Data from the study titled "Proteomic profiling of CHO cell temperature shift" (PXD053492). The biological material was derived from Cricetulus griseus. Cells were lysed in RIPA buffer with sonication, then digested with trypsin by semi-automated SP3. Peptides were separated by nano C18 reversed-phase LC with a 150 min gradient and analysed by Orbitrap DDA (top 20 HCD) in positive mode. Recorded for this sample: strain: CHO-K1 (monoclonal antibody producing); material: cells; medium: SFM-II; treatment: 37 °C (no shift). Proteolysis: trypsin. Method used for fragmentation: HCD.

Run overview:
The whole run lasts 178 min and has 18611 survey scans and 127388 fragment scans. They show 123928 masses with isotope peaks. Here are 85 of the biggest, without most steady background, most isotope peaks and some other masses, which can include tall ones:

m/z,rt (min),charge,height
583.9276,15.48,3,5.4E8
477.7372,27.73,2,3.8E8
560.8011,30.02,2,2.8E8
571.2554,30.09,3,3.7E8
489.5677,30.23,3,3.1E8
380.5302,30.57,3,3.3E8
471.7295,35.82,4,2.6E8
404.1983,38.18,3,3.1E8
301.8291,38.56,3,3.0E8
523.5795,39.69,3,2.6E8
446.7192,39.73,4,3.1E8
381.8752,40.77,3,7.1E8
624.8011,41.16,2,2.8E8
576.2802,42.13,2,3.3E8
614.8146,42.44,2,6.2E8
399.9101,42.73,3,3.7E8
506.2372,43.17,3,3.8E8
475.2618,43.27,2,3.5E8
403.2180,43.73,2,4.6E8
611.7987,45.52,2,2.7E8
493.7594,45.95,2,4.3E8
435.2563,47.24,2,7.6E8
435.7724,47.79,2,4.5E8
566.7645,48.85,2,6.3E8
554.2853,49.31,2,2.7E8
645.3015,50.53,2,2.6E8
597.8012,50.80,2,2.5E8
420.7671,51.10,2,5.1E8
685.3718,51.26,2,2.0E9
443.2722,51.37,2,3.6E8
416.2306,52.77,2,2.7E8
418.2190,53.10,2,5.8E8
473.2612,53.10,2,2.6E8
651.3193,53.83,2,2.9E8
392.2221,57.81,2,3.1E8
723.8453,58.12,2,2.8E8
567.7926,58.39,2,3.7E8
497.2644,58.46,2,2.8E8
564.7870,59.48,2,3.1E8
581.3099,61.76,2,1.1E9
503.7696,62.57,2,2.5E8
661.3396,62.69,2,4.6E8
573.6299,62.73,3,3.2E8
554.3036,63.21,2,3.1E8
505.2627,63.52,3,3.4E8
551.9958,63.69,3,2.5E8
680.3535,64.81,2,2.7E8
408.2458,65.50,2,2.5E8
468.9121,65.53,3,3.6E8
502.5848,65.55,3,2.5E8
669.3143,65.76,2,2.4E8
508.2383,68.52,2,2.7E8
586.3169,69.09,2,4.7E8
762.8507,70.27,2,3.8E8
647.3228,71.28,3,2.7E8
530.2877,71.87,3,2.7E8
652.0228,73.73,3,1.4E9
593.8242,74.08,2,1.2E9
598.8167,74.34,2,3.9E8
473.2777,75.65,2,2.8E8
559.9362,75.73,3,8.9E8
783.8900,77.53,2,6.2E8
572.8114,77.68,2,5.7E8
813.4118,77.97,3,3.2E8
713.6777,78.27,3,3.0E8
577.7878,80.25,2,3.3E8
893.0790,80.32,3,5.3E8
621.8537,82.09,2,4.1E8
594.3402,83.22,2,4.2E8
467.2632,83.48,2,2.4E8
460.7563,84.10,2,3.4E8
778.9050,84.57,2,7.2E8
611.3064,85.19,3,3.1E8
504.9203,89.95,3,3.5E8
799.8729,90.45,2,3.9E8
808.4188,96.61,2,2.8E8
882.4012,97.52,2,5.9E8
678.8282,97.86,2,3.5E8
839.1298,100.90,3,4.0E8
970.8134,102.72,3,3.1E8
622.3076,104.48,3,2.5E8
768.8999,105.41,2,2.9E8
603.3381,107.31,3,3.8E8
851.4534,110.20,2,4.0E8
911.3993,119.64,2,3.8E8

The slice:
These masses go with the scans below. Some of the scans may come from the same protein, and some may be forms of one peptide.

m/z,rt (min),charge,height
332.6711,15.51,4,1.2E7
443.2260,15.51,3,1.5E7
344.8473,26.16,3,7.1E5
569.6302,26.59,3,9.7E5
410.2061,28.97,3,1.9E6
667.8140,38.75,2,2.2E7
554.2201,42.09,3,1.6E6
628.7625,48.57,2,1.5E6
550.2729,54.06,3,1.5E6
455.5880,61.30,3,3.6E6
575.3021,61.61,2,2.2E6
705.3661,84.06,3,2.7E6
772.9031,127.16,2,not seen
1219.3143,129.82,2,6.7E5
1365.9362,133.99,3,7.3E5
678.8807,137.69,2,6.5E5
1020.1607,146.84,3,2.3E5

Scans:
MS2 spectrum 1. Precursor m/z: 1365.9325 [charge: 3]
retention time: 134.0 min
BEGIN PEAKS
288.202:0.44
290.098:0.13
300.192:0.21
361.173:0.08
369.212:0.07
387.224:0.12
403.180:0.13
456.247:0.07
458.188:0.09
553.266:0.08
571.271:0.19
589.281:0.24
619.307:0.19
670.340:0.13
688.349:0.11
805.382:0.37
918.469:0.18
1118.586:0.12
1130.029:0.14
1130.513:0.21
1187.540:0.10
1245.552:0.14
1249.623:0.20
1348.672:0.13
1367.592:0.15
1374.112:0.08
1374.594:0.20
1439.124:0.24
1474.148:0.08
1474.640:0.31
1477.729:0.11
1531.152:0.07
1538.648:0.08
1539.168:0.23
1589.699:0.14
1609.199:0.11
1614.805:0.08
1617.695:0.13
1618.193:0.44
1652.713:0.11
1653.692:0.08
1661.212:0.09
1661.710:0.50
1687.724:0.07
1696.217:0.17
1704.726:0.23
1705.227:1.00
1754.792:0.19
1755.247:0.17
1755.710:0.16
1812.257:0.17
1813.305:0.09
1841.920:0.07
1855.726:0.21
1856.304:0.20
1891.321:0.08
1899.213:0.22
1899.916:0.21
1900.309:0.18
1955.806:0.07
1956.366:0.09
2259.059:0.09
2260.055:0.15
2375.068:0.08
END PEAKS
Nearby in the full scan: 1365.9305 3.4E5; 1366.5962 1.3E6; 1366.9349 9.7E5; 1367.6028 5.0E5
Possible peptides: {"SVLSSDVSSGTEAEEEDDGMNDLNHEVMSLIWSEDLR": "99%"}
Assigned peaks: y2 at 288.202, y5 at 619.307, y6 at 805.382, y7 at 918.469, y9 at 1118.586, y10 at 1249.623, y12 at 1477.729, y13 at 1614.805, y15 at 1841.920, y19 at 2259.059, y19^2 at 1130.029, y20^2 at 1187.540, y23^2 at 1374.112, y25^2 at 1474.148, y26^2 at 1538.648, y28^2 at 1617.695, y29^2 at 1661.212, y30^2 at 1704.726, b3 at 300.192, b4 at 387.224, b6 at 589.281, b7 at 688.349, y28-NH3^2 at 1609.199, y29-NH3^2 at 1652.713, y30-NH3^2 at 1696.217, b4-H2O at 369.212, b5-H2O at 456.247, b6-H2O at 571.271, b7-H2O at 670.340, int(SSD) at 290.098, int(LSSD) at 403.180, y28^2 iso1 at 1618.193, y19 iso1 at 2260.055

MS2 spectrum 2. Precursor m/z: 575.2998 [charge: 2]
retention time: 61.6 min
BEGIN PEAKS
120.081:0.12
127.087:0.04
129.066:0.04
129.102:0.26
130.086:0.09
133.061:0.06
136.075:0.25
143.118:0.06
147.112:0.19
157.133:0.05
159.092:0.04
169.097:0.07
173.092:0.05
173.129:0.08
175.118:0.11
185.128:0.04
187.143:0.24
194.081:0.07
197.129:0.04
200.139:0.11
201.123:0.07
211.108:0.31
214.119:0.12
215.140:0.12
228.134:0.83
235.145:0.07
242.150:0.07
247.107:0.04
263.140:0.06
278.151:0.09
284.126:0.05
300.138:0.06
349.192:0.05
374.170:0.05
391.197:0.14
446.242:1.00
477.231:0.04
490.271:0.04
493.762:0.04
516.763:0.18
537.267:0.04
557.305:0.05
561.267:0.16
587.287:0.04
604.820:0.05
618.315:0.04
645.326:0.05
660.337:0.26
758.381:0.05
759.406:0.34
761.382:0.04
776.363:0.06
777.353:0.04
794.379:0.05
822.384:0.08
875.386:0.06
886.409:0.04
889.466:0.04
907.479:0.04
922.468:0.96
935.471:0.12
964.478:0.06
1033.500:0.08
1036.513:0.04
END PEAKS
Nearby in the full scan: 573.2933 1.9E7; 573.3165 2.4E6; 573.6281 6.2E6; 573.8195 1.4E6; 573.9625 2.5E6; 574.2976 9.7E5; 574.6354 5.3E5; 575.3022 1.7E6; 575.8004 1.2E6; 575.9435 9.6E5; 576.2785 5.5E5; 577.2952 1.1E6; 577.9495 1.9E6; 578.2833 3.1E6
Possible peptides: {"VQYVVDPAMK": "99%"}
Assigned peaks: y1 at 147.112, y2 at 278.151, y3 at 349.192, y4 at 446.242, y5 at 561.267, y6 at 660.337, y7 at 759.406, y8 at 922.468, b2 at 228.134, b3 at 391.197, y1-H2O at 129.102, y1-NH3 at 130.086, y9-NH3 at 1033.500, y9-H2O^2 at 516.763, b2-NH3 at 211.108, b3-NH3 at 374.170, a2 at 200.139, int(PA) at 169.097, int(YV-CO) at 235.145, int(YV) at 263.140, int(DPA) at 284.126, int(PAM) at 300.138, int(YVVD) at 477.231, imm Y at 136.075

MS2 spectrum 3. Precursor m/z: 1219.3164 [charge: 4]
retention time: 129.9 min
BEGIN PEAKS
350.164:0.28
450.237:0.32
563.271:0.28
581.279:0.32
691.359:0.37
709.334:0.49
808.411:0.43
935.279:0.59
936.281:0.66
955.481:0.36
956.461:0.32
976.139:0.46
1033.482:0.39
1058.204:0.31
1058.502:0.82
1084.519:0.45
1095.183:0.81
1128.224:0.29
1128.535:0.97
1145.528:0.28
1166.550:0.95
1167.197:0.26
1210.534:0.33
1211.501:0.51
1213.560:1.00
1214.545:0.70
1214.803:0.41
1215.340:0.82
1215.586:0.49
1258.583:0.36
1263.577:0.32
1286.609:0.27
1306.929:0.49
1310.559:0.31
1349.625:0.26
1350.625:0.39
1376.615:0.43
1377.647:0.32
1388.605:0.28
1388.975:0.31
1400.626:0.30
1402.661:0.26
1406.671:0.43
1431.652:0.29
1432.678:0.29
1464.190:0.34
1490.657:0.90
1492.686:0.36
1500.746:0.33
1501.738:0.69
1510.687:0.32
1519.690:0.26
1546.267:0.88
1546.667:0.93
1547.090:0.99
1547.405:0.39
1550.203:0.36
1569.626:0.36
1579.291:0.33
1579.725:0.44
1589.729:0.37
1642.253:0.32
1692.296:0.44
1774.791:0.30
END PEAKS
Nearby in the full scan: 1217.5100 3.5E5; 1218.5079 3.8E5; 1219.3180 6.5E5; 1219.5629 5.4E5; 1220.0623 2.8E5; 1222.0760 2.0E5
Possible peptides: unidentified

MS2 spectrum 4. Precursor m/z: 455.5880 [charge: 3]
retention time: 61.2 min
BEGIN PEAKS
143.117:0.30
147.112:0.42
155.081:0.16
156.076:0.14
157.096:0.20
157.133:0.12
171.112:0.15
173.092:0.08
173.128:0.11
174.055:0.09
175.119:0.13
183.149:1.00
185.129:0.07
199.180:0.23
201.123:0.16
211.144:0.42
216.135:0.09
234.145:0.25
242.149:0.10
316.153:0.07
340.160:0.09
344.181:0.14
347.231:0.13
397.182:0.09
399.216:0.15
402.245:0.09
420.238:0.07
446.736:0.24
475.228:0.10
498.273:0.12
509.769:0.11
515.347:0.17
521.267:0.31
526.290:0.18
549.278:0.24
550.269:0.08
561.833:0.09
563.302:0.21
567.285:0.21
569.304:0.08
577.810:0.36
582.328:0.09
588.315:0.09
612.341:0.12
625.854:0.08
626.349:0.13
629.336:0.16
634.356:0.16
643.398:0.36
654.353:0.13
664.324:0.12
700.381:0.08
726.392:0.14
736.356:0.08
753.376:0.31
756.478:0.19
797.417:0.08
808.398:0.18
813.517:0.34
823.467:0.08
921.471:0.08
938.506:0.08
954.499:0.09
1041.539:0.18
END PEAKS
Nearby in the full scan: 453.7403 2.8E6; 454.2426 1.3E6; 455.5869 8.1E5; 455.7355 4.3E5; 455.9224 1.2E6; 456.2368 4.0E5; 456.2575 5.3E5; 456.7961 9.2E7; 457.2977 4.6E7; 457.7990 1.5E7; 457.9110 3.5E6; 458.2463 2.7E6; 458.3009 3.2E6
Possible peptides: {"IAELDLQLQHGK": "85%"}
Assigned peaks: y1 at 147.112, y5 at 582.328, y7 at 823.467, y8 at 938.506, y9^2 at 526.290, y11^2 at 626.349, b2 at 185.129, y8-NH3 at 921.471, a2 at 157.133

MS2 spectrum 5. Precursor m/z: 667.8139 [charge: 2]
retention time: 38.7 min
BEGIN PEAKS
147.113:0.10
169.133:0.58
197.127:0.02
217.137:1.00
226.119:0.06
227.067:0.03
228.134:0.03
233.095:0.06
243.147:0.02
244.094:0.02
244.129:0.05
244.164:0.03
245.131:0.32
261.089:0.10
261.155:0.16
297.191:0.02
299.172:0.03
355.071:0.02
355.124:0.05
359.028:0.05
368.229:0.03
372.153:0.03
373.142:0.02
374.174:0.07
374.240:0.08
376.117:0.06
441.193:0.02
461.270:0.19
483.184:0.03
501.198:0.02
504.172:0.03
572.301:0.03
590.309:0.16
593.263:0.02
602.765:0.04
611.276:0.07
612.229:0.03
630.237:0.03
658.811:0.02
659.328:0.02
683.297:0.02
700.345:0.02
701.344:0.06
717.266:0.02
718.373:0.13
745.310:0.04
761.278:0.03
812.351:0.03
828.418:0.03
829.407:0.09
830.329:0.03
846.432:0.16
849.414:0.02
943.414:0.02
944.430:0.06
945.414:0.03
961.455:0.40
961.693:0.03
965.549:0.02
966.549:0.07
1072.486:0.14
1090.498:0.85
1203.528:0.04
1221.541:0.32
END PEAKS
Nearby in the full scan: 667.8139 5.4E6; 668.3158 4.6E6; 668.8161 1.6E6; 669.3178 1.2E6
Possible peptides: {"IMEDQQESLNK": "99%"}
Assigned peaks: y1 at 147.113, y2 at 261.155, y3 at 374.240, y4 at 461.270, y5 at 590.309, y6 at 718.373, y7 at 846.432, y8 at 961.455, y9 at 1090.498, y10 at 1221.541, y10^2 at 611.276, b2 at 245.131, b3 at 374.174, y2-H2O at 243.147, y2-NH3 at 244.129, y5-H2O at 572.301, y6-NH3 at 701.344, y7-H2O at 828.418, y7-NH3 at 829.407, y8-NH3 at 944.430, y9-H2O at 1072.486, y10-H2O at 1203.528, y10-NH3^2 at 602.765, a2 at 217.137, precursor-H2O^2 at 658.811, int(LN) at 228.134, int(ME-CO) at 233.095, int(DQ) at 244.094, int(ME) at 261.089, int(DQQ) at 372.153, int(MED) at 376.117, int(MEDQ) at 504.172

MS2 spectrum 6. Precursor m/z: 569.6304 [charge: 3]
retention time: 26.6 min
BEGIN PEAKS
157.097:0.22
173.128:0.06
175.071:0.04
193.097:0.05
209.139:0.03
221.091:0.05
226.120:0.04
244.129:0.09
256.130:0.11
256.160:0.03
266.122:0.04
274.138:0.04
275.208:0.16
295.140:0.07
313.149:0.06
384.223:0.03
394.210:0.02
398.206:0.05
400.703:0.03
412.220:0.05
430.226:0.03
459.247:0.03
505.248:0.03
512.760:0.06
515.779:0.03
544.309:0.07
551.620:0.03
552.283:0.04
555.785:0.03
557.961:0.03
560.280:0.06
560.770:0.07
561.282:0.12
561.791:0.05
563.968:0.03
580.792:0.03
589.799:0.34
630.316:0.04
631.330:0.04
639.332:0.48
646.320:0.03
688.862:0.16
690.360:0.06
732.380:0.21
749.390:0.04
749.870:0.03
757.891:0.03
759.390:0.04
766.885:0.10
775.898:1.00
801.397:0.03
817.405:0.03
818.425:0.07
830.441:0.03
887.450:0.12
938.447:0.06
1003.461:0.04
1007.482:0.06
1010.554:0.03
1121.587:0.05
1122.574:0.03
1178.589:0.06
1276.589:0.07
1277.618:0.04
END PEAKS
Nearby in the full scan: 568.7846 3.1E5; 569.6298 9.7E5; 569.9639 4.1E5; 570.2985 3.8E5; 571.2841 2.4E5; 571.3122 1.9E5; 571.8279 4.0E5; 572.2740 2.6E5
Possible peptides: {"GVSSVVGPHGAGASPGDKK": "99%"}
Assigned peaks: y2 at 275.208, y5 at 544.309, y6 at 631.330, y8 at 759.390, y9 at 830.441, y10 at 887.450, y11^2 at 512.760, y12 at 1121.587, y12^2 at 561.282, y13 at 1178.589, y13^2 at 589.799, y14^2 at 639.332, y15^2 at 688.862, y16^2 at 732.380, y17^2 at 775.898, b2 at 157.097, b3 at 244.129, b5 at 430.226, y11-NH3 at 1007.482, y12-H2O^2 at 552.283, y13-H2O^2 at 580.792, y14-H2O^2 at 630.316, y17-H2O^2 at 766.885, b3-H2O at 226.120, b4-H2O at 313.149, b5-H2O at 412.220, int(SS) at 175.071, int(ASP) at 256.130, int(HGA) at 266.122, int(VSS) at 274.138

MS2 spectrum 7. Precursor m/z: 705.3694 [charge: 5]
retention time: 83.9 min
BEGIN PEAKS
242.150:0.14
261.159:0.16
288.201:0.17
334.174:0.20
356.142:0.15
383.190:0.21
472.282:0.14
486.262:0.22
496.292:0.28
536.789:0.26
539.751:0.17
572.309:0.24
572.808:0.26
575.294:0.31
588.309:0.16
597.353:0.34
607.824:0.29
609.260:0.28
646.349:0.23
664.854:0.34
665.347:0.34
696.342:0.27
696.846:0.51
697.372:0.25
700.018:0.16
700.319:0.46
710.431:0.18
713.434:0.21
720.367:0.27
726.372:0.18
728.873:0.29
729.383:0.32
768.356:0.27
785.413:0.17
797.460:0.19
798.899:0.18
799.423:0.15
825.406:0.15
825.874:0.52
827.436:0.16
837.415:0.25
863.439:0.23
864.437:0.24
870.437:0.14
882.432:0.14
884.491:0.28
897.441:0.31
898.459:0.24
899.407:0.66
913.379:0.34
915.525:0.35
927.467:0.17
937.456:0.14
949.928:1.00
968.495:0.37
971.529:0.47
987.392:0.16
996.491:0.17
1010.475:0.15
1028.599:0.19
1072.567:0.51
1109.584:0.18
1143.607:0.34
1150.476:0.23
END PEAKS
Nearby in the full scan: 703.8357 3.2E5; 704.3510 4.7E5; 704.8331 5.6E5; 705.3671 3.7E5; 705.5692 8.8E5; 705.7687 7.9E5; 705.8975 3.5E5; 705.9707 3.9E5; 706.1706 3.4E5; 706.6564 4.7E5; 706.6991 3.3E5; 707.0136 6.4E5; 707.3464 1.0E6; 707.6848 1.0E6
Possible peptides: {"VKPEEENAVLKFPDQAGTLQNAATSSSLTAHLR": "99%"}
Assigned peaks: y2 at 288.201, y4 at 496.292, y5 at 597.353, y6 at 710.431, y7 at 797.460, y8 at 884.491, y9 at 971.529, y9^2 at 486.262, y10 at 1072.567, y10^2 at 536.789, y11 at 1143.607, y11^2 at 572.309, y12^2 at 607.824, y13^2 at 664.854, y14^2 at 728.873, y15^2 at 785.413, b8 at 897.441, b9 at 996.491, b10 at 1109.584, b16^2 at 898.459, y14-NH3^2 at 720.367, y16-NH3^2 at 827.436, b18-H2O^2 at 968.495, int(PEE) at 356.142, y11^2 iso1 at 572.808

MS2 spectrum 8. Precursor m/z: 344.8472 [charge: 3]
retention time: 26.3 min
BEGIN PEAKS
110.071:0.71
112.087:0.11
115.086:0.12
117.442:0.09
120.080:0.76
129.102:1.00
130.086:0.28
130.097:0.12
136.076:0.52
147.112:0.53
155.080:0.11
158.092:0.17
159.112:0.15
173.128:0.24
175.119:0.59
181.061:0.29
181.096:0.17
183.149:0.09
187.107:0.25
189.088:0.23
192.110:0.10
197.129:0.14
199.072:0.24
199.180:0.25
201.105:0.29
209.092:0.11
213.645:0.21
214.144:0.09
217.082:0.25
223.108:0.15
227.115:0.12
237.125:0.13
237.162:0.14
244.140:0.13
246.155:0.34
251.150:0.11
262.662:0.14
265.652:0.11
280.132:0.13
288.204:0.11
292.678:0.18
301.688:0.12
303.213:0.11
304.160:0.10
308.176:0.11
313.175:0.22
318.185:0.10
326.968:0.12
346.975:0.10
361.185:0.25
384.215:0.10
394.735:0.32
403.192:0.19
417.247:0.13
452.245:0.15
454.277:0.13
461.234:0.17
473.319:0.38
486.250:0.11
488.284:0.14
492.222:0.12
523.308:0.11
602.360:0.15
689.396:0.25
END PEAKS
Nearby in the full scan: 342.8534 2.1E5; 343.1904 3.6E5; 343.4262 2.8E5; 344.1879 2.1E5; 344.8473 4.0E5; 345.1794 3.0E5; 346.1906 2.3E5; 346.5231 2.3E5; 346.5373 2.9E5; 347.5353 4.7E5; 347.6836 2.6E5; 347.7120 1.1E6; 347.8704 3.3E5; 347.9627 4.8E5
Possible peptides: {"EDVSEGLKR": "99%"}
Assigned peaks: y1 at 175.119, y2 at 303.213, y4 at 473.319, y4^2 at 237.162, y5 at 602.360, y5^2 at 301.688, y6 at 689.396, y7^2 at 394.735, y8^2 at 452.245, y1-NH3 at 158.092, y5-H2O^2 at 292.678, a2 at 217.082, imm R-NH3 at 112.087

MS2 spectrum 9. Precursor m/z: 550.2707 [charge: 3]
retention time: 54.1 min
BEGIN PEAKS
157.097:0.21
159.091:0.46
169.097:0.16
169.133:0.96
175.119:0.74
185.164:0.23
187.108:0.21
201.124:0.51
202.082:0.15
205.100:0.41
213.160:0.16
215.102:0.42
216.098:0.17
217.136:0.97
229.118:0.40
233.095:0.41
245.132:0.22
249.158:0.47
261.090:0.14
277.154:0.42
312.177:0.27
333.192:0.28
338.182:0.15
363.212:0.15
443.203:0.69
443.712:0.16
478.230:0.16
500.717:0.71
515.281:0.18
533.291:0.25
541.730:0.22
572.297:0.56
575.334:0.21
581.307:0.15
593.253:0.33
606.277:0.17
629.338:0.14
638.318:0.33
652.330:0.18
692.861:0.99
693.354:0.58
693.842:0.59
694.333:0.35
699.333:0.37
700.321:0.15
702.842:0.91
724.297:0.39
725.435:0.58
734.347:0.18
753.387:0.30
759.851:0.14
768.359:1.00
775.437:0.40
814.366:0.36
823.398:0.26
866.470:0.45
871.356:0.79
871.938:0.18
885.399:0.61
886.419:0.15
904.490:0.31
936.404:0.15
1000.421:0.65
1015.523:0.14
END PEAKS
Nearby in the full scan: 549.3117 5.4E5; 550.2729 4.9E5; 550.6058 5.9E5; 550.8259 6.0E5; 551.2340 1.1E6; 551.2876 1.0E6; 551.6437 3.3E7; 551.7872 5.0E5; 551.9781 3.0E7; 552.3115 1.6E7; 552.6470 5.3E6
Relative to scan 5, the neutral mass is about 314.18 Da heavier. Recurring here: that scan's b2. Moved by the same mass, divided by the ion's charge: that scan's y2 to 575.334 (y4 here), y4 to 775.437 (y6 here), y5 to 904.490 (y7 here), y10^2 to 768.359 (y12^2 here).
Possible peptides: {"IMEDQQESLNKWK": "99%"}
Assigned peaks: y2 at 333.192, y4 at 575.334, y6 at 775.437, y7 at 904.490, y10^2 at 638.318, y11^2 at 702.842, y12^2 at 768.359, b2 at 245.132, y8-NH3 at 1015.523, y9-NH3^2 at 572.297, y11-H2O^2 at 693.842, y11-NH3^2 at 694.333, y12-NH3^2 at 759.851, a2 at 217.136, imm W at 159.091

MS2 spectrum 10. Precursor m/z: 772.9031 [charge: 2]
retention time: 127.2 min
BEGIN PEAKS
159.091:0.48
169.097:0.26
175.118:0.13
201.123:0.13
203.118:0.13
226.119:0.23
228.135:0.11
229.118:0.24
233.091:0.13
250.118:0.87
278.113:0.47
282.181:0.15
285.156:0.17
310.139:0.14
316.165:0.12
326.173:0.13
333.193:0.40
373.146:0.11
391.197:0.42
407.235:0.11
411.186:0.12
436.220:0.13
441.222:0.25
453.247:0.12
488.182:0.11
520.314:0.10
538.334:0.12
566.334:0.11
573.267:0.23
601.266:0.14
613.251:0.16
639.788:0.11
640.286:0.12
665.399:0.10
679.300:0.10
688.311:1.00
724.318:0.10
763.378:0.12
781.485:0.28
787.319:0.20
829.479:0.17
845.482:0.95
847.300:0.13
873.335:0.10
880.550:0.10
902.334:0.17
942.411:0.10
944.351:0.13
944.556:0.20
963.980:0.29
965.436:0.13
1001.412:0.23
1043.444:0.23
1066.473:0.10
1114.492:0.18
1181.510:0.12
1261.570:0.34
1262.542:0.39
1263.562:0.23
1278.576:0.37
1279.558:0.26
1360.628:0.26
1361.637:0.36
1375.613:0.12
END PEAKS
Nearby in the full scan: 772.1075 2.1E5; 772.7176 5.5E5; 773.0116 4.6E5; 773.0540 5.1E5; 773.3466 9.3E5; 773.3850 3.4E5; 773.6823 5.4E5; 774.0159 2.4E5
Possible peptides: {"LDEGWVPLDIM[+15.9949]IK": "90%"}
Assigned peaks: y3 at 407.235, y4 at 520.314, y7 at 845.482, y8 at 944.556, b2 at 229.118, b5 at 601.266, y7-CH4SO at 781.485, y8-CH4SO at 880.550, a2 at 201.123, a5 at 573.267, imm W at 159.091
Apparently also in the isolation window: NYLPAINGIVFLVDC[+57.0215]ADHER, 3+, precursor 772.72. Ions: y1 at 175.118, b2 at 278.113, b3 at 391.197, y3 at 441.222, y6 at 787.319, y8 at 1001.412, y9 at 1114.492, y10 at 1261.570, y11 at 1360.628

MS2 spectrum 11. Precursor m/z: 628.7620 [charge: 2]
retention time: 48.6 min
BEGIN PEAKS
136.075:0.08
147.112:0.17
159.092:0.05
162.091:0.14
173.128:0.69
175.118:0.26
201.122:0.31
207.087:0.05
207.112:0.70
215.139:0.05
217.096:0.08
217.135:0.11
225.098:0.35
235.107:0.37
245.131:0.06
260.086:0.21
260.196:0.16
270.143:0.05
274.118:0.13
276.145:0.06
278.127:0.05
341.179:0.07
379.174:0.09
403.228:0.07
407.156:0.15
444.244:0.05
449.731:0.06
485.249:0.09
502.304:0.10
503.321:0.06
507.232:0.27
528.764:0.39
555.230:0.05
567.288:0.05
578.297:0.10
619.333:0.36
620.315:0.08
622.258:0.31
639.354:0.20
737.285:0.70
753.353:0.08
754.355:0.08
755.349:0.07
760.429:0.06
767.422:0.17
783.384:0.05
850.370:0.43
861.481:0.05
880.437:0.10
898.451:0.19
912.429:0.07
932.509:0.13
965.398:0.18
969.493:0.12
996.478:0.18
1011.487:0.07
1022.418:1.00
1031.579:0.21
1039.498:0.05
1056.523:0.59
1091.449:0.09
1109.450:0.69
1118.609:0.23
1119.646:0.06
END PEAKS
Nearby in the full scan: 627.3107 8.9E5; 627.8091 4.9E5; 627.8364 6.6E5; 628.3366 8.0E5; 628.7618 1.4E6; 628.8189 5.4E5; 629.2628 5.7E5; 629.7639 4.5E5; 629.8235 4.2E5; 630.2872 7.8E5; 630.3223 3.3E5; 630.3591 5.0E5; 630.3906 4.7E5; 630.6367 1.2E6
Possible peptides: {"FSGDLDDQTCR": "99%"}
Assigned peaks: y1 at 175.118, y2 at 278.127, y3 at 379.174, y4 at 507.232, y5 at 622.258, y6 at 737.285, y7 at 850.370, y8 at 965.398, y9 at 1022.418, y10 at 1109.450, y10^2 at 555.230, b2 at 235.107, b4 at 407.156, b2-H2O at 217.096, b3-H2O at 274.118, a2 at 207.112, int(SGD) at 260.086

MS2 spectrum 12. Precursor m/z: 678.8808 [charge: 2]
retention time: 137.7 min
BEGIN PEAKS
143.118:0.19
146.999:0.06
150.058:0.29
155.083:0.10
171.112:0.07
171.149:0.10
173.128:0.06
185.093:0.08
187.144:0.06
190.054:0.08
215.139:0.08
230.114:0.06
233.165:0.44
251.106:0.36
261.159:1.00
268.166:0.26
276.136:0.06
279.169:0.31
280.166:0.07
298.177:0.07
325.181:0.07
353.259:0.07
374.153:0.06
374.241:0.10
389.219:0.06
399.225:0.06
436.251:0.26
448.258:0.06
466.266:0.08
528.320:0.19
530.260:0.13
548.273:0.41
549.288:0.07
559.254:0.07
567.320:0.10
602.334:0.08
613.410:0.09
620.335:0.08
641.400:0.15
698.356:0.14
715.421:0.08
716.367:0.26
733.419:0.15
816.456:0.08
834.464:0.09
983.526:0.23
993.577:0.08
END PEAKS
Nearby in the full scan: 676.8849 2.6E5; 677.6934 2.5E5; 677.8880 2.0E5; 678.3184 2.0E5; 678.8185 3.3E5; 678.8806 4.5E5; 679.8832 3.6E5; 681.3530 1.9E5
Possible peptides: {"IFIPGLPAPSLTM": "99%"}
Assigned peaks: y1 at 150.058, y2 at 251.106, y5 at 548.273, y7 at 716.367, y10 at 983.526, b2 at 261.159, b3 at 374.241, b5 at 528.320, b6 at 641.400, b10 at 993.577, y5-H2O at 530.260, y7-H2O at 698.356, a2 at 233.165, a6 at 613.410, int(GL-CO) at 143.118, int(PG) at 155.083, int(GL) at 171.112, int(PS) at 185.093, int(LT-CO) at 187.144, int(LT) at 215.139, int(IPG) at 268.166, int(PSL-H2O) at 280.166, int(PSL) at 298.177, int(PSLT) at 399.225, int(PAPSL) at 466.266

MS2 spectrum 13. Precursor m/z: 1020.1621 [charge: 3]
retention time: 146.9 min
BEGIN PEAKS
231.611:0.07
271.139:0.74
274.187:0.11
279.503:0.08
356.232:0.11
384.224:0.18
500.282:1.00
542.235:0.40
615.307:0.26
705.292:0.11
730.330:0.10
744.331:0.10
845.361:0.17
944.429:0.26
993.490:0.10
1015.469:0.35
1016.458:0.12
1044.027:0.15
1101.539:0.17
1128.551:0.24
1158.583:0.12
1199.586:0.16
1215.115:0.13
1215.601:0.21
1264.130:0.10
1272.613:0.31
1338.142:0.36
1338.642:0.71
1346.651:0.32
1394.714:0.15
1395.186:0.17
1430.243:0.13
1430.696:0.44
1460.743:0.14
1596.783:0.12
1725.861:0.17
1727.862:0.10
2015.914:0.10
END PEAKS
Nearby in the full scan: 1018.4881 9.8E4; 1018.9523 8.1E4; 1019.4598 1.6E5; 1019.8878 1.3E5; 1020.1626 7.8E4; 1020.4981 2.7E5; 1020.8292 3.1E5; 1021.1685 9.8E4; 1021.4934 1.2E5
Possible peptides: {"AQALMDNIDTFIEHLFALAVDDDPEVR": "99%"}
Assigned peaks: y2 at 274.187, y4 at 500.282, y5 at 615.307, y6 at 730.330, y7 at 845.361, y8 at 944.429, y9 at 1015.469, y10 at 1128.551, y11 at 1199.586, y12 at 1346.651, y14 at 1596.783, y15 at 1725.861, y17^2 at 993.490, y18^2 at 1044.027, y19^2 at 1101.539, y21^2 at 1215.115, y22^2 at 1272.613, y23^2 at 1338.142, b3 at 271.139, b4 at 384.224, b7 at 744.331, y23^2 iso1 at 1338.642

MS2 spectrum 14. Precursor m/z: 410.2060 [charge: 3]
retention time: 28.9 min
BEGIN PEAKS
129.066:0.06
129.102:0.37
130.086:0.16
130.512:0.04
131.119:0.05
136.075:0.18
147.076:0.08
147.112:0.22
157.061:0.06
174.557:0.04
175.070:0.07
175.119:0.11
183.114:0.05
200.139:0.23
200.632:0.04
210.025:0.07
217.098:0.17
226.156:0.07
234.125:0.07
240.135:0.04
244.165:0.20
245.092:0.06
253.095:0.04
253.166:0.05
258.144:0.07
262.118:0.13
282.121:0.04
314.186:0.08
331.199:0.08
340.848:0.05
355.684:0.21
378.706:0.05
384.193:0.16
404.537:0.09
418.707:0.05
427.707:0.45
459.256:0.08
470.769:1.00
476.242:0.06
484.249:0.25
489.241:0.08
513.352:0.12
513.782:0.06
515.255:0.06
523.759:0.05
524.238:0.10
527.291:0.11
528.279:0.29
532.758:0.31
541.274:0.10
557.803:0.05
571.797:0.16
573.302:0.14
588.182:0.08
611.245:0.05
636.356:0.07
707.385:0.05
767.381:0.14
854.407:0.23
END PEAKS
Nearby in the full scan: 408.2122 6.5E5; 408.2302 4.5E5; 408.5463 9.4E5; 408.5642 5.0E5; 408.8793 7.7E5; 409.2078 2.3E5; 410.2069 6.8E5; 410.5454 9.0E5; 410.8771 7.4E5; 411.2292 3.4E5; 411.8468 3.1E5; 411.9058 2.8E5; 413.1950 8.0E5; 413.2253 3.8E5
Possible peptides: {"FNLSGHNQSPK": "99%"}
Assigned peaks: y1 at 147.112, y2 at 244.165, y3 at 331.199, y4 at 459.256, y5 at 573.302, y6^2 at 355.684, y7 at 767.381, y7^2 at 384.193, y8 at 854.407, y8^2 at 427.707, y9^2 at 484.249, y10^2 at 541.274, b2 at 262.118, y1-H2O at 129.102, y1-NH3 at 130.086, y2-H2O at 226.156, y8-H2O^2 at 418.707, b2-NH3 at 245.092, b10-H2O^2 at 532.758, a2 at 234.125, precursor-NH3^3 at 404.537, int(LSG-H2O) at 240.135, int(LSG) at 258.144, int(SGH) at 282.121

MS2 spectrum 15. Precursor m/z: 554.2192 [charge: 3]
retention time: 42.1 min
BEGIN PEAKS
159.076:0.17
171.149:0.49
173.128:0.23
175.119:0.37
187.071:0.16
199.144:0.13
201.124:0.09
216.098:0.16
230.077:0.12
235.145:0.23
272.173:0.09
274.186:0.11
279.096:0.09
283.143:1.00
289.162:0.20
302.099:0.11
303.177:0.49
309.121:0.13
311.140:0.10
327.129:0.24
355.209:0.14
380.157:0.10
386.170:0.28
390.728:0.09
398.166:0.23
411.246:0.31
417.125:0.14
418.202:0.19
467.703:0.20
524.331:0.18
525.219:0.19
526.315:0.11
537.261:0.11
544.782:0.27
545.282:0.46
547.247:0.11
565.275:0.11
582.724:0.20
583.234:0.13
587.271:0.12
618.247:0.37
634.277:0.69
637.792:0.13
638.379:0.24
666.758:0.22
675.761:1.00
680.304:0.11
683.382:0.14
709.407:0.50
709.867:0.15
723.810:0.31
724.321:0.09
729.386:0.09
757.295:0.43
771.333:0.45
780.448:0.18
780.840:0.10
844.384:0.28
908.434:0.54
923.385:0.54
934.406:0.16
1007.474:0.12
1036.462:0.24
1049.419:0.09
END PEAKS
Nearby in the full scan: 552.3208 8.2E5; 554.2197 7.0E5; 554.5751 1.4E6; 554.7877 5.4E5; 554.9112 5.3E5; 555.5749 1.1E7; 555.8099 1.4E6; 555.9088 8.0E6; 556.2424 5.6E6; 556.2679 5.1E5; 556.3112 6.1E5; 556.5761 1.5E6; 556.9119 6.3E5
Possible peptides: {"FYDADDYHSEENR": "99%"}
Assigned peaks: y1 at 175.119, y2 at 289.162, y3 at 418.202, y4 at 547.247, y5 at 634.277, y6 at 771.333, y6^2 at 386.170, y7 at 934.406, y7^2 at 467.703, y8 at 1049.419, y8^2 at 525.219, y9^2 at 582.724, y10^2 at 618.247, y11^2 at 675.761, y12^2 at 757.295, b2 at 311.140, y11-H2O^2 at 666.758, a2 at 283.143, a3 at 398.166, int(DA-CO) at 159.076, int(DA) at 187.071, int(YD) at 279.096, int(DAD) at 302.099, int(DADD) at 417.125

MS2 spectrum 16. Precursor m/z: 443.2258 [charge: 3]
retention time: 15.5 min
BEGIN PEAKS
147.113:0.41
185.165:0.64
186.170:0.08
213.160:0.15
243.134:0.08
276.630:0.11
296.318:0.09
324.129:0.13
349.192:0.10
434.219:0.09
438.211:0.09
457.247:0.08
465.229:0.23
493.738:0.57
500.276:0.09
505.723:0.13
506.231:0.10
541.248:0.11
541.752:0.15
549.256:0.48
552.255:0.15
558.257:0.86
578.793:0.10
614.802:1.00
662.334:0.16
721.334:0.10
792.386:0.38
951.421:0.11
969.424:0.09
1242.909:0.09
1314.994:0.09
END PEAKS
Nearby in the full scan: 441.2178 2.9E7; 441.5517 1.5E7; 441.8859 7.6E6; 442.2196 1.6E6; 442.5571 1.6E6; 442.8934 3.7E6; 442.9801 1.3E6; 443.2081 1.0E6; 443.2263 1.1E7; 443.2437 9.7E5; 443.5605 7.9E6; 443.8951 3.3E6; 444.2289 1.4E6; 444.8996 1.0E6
Possible peptides: {"VLEGHAEKDAMK": "99%"}
Assigned peaks: y1 at 147.113, y3 at 349.192, y7 at 792.386, y8^2 at 465.229, y9^2 at 493.738, y10^2 at 558.257, y11^2 at 614.802, b2 at 213.160, y10-H2O^2 at 549.256, a2 at 185.165, int(LE) at 243.134, int(EGH) at 324.129, a2 iso1 at 186.170

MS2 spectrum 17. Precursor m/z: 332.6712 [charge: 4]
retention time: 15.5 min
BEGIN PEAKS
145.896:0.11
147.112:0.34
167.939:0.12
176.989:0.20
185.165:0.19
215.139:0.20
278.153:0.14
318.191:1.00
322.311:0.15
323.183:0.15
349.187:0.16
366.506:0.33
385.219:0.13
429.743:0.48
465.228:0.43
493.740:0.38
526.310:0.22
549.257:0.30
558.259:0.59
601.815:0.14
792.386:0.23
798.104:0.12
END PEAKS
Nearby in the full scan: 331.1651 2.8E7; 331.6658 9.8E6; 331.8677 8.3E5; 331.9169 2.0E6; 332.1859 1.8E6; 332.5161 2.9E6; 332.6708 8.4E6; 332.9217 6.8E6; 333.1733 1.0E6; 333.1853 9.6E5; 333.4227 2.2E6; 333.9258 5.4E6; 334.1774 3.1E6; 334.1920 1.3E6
Same neutral mass as scan 16, at another charge and at about the same time. Recurring here: that scan's y1, y3, y7, y8^2, y9^2 and y10^2.
Possible peptides: {"VLEGHAEKDAMK": "99%"}
Assigned peaks: y1 at 147.112, y2 at 278.153, y3 at 349.187, y7 at 792.386, y8^2 at 465.228, y9^2 at 493.740, y10^2 at 558.259, y10-H2O^2 at 549.257, a2 at 185.165

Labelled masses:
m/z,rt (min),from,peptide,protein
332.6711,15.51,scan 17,VLEGHAEKDAMK,Ssb
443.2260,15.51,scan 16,VLEGHAEKDAMK,Ssb
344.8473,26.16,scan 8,EDVSEGLKR,Dis3l2
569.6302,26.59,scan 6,GVSSVVGPHGAGASPGDKK,Dis3l2
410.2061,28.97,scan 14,FNLSGHNQSPK,Anapc1
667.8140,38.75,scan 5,IMEDQQESLNK,Ssb
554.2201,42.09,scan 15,FYDADDYHSEENR,Gluconokinase (A0A9J7GXJ3)
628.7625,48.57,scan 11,FSGDLDDQTCR,Ssb
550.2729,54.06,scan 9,IMEDQQESLNKWK,Ssb
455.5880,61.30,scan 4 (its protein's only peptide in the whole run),IAELDLQLQHGK,Focad (rests on one peptide)
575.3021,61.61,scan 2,VQYVVDPAMK,Anapc1
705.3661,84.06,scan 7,VKPEEENAVLKFPDQAGTLQNAATSSSLTAHLR,Anapc1
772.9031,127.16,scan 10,LDEGWVPLDIM[+15.9949]IK,Ssb
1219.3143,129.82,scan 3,unassigned,-
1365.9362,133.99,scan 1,SVLSSDVSSGTEAEEEDDGMNDLNHEVMSLIWSEDLR,Anapc1
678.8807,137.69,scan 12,IFIPGLPAPSLTM,Anapc1
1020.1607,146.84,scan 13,AQALMDNIDTFIEHLFALAVDDDPEVR,Tnpo2

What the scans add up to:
- Scans 1, 2, 7, 12 and 14: 5 peptides of Anaphase-promoting complex subunit 1 (Anapc1, A0A8C2N0R8). These scans cover residues 236-245, 274-306, 369-379, 509-521 and 997-1033 of its 1944 residues.
- Scans 5, 9, 10, 11, 16 and 17: 5 peptides of Lupus La protein homolog (Ssb, G3GU92). These scans cover residues 42-54, 235-245, 304-315 and 317-329 of its 407 residues.
- Scans 6 and 8: 2 peptides of DIS3-like exonuclease 2 (Dis3l2, A0A9J7GSM0). These scans cover residues 18-36 and 57-65 of its 890 residues.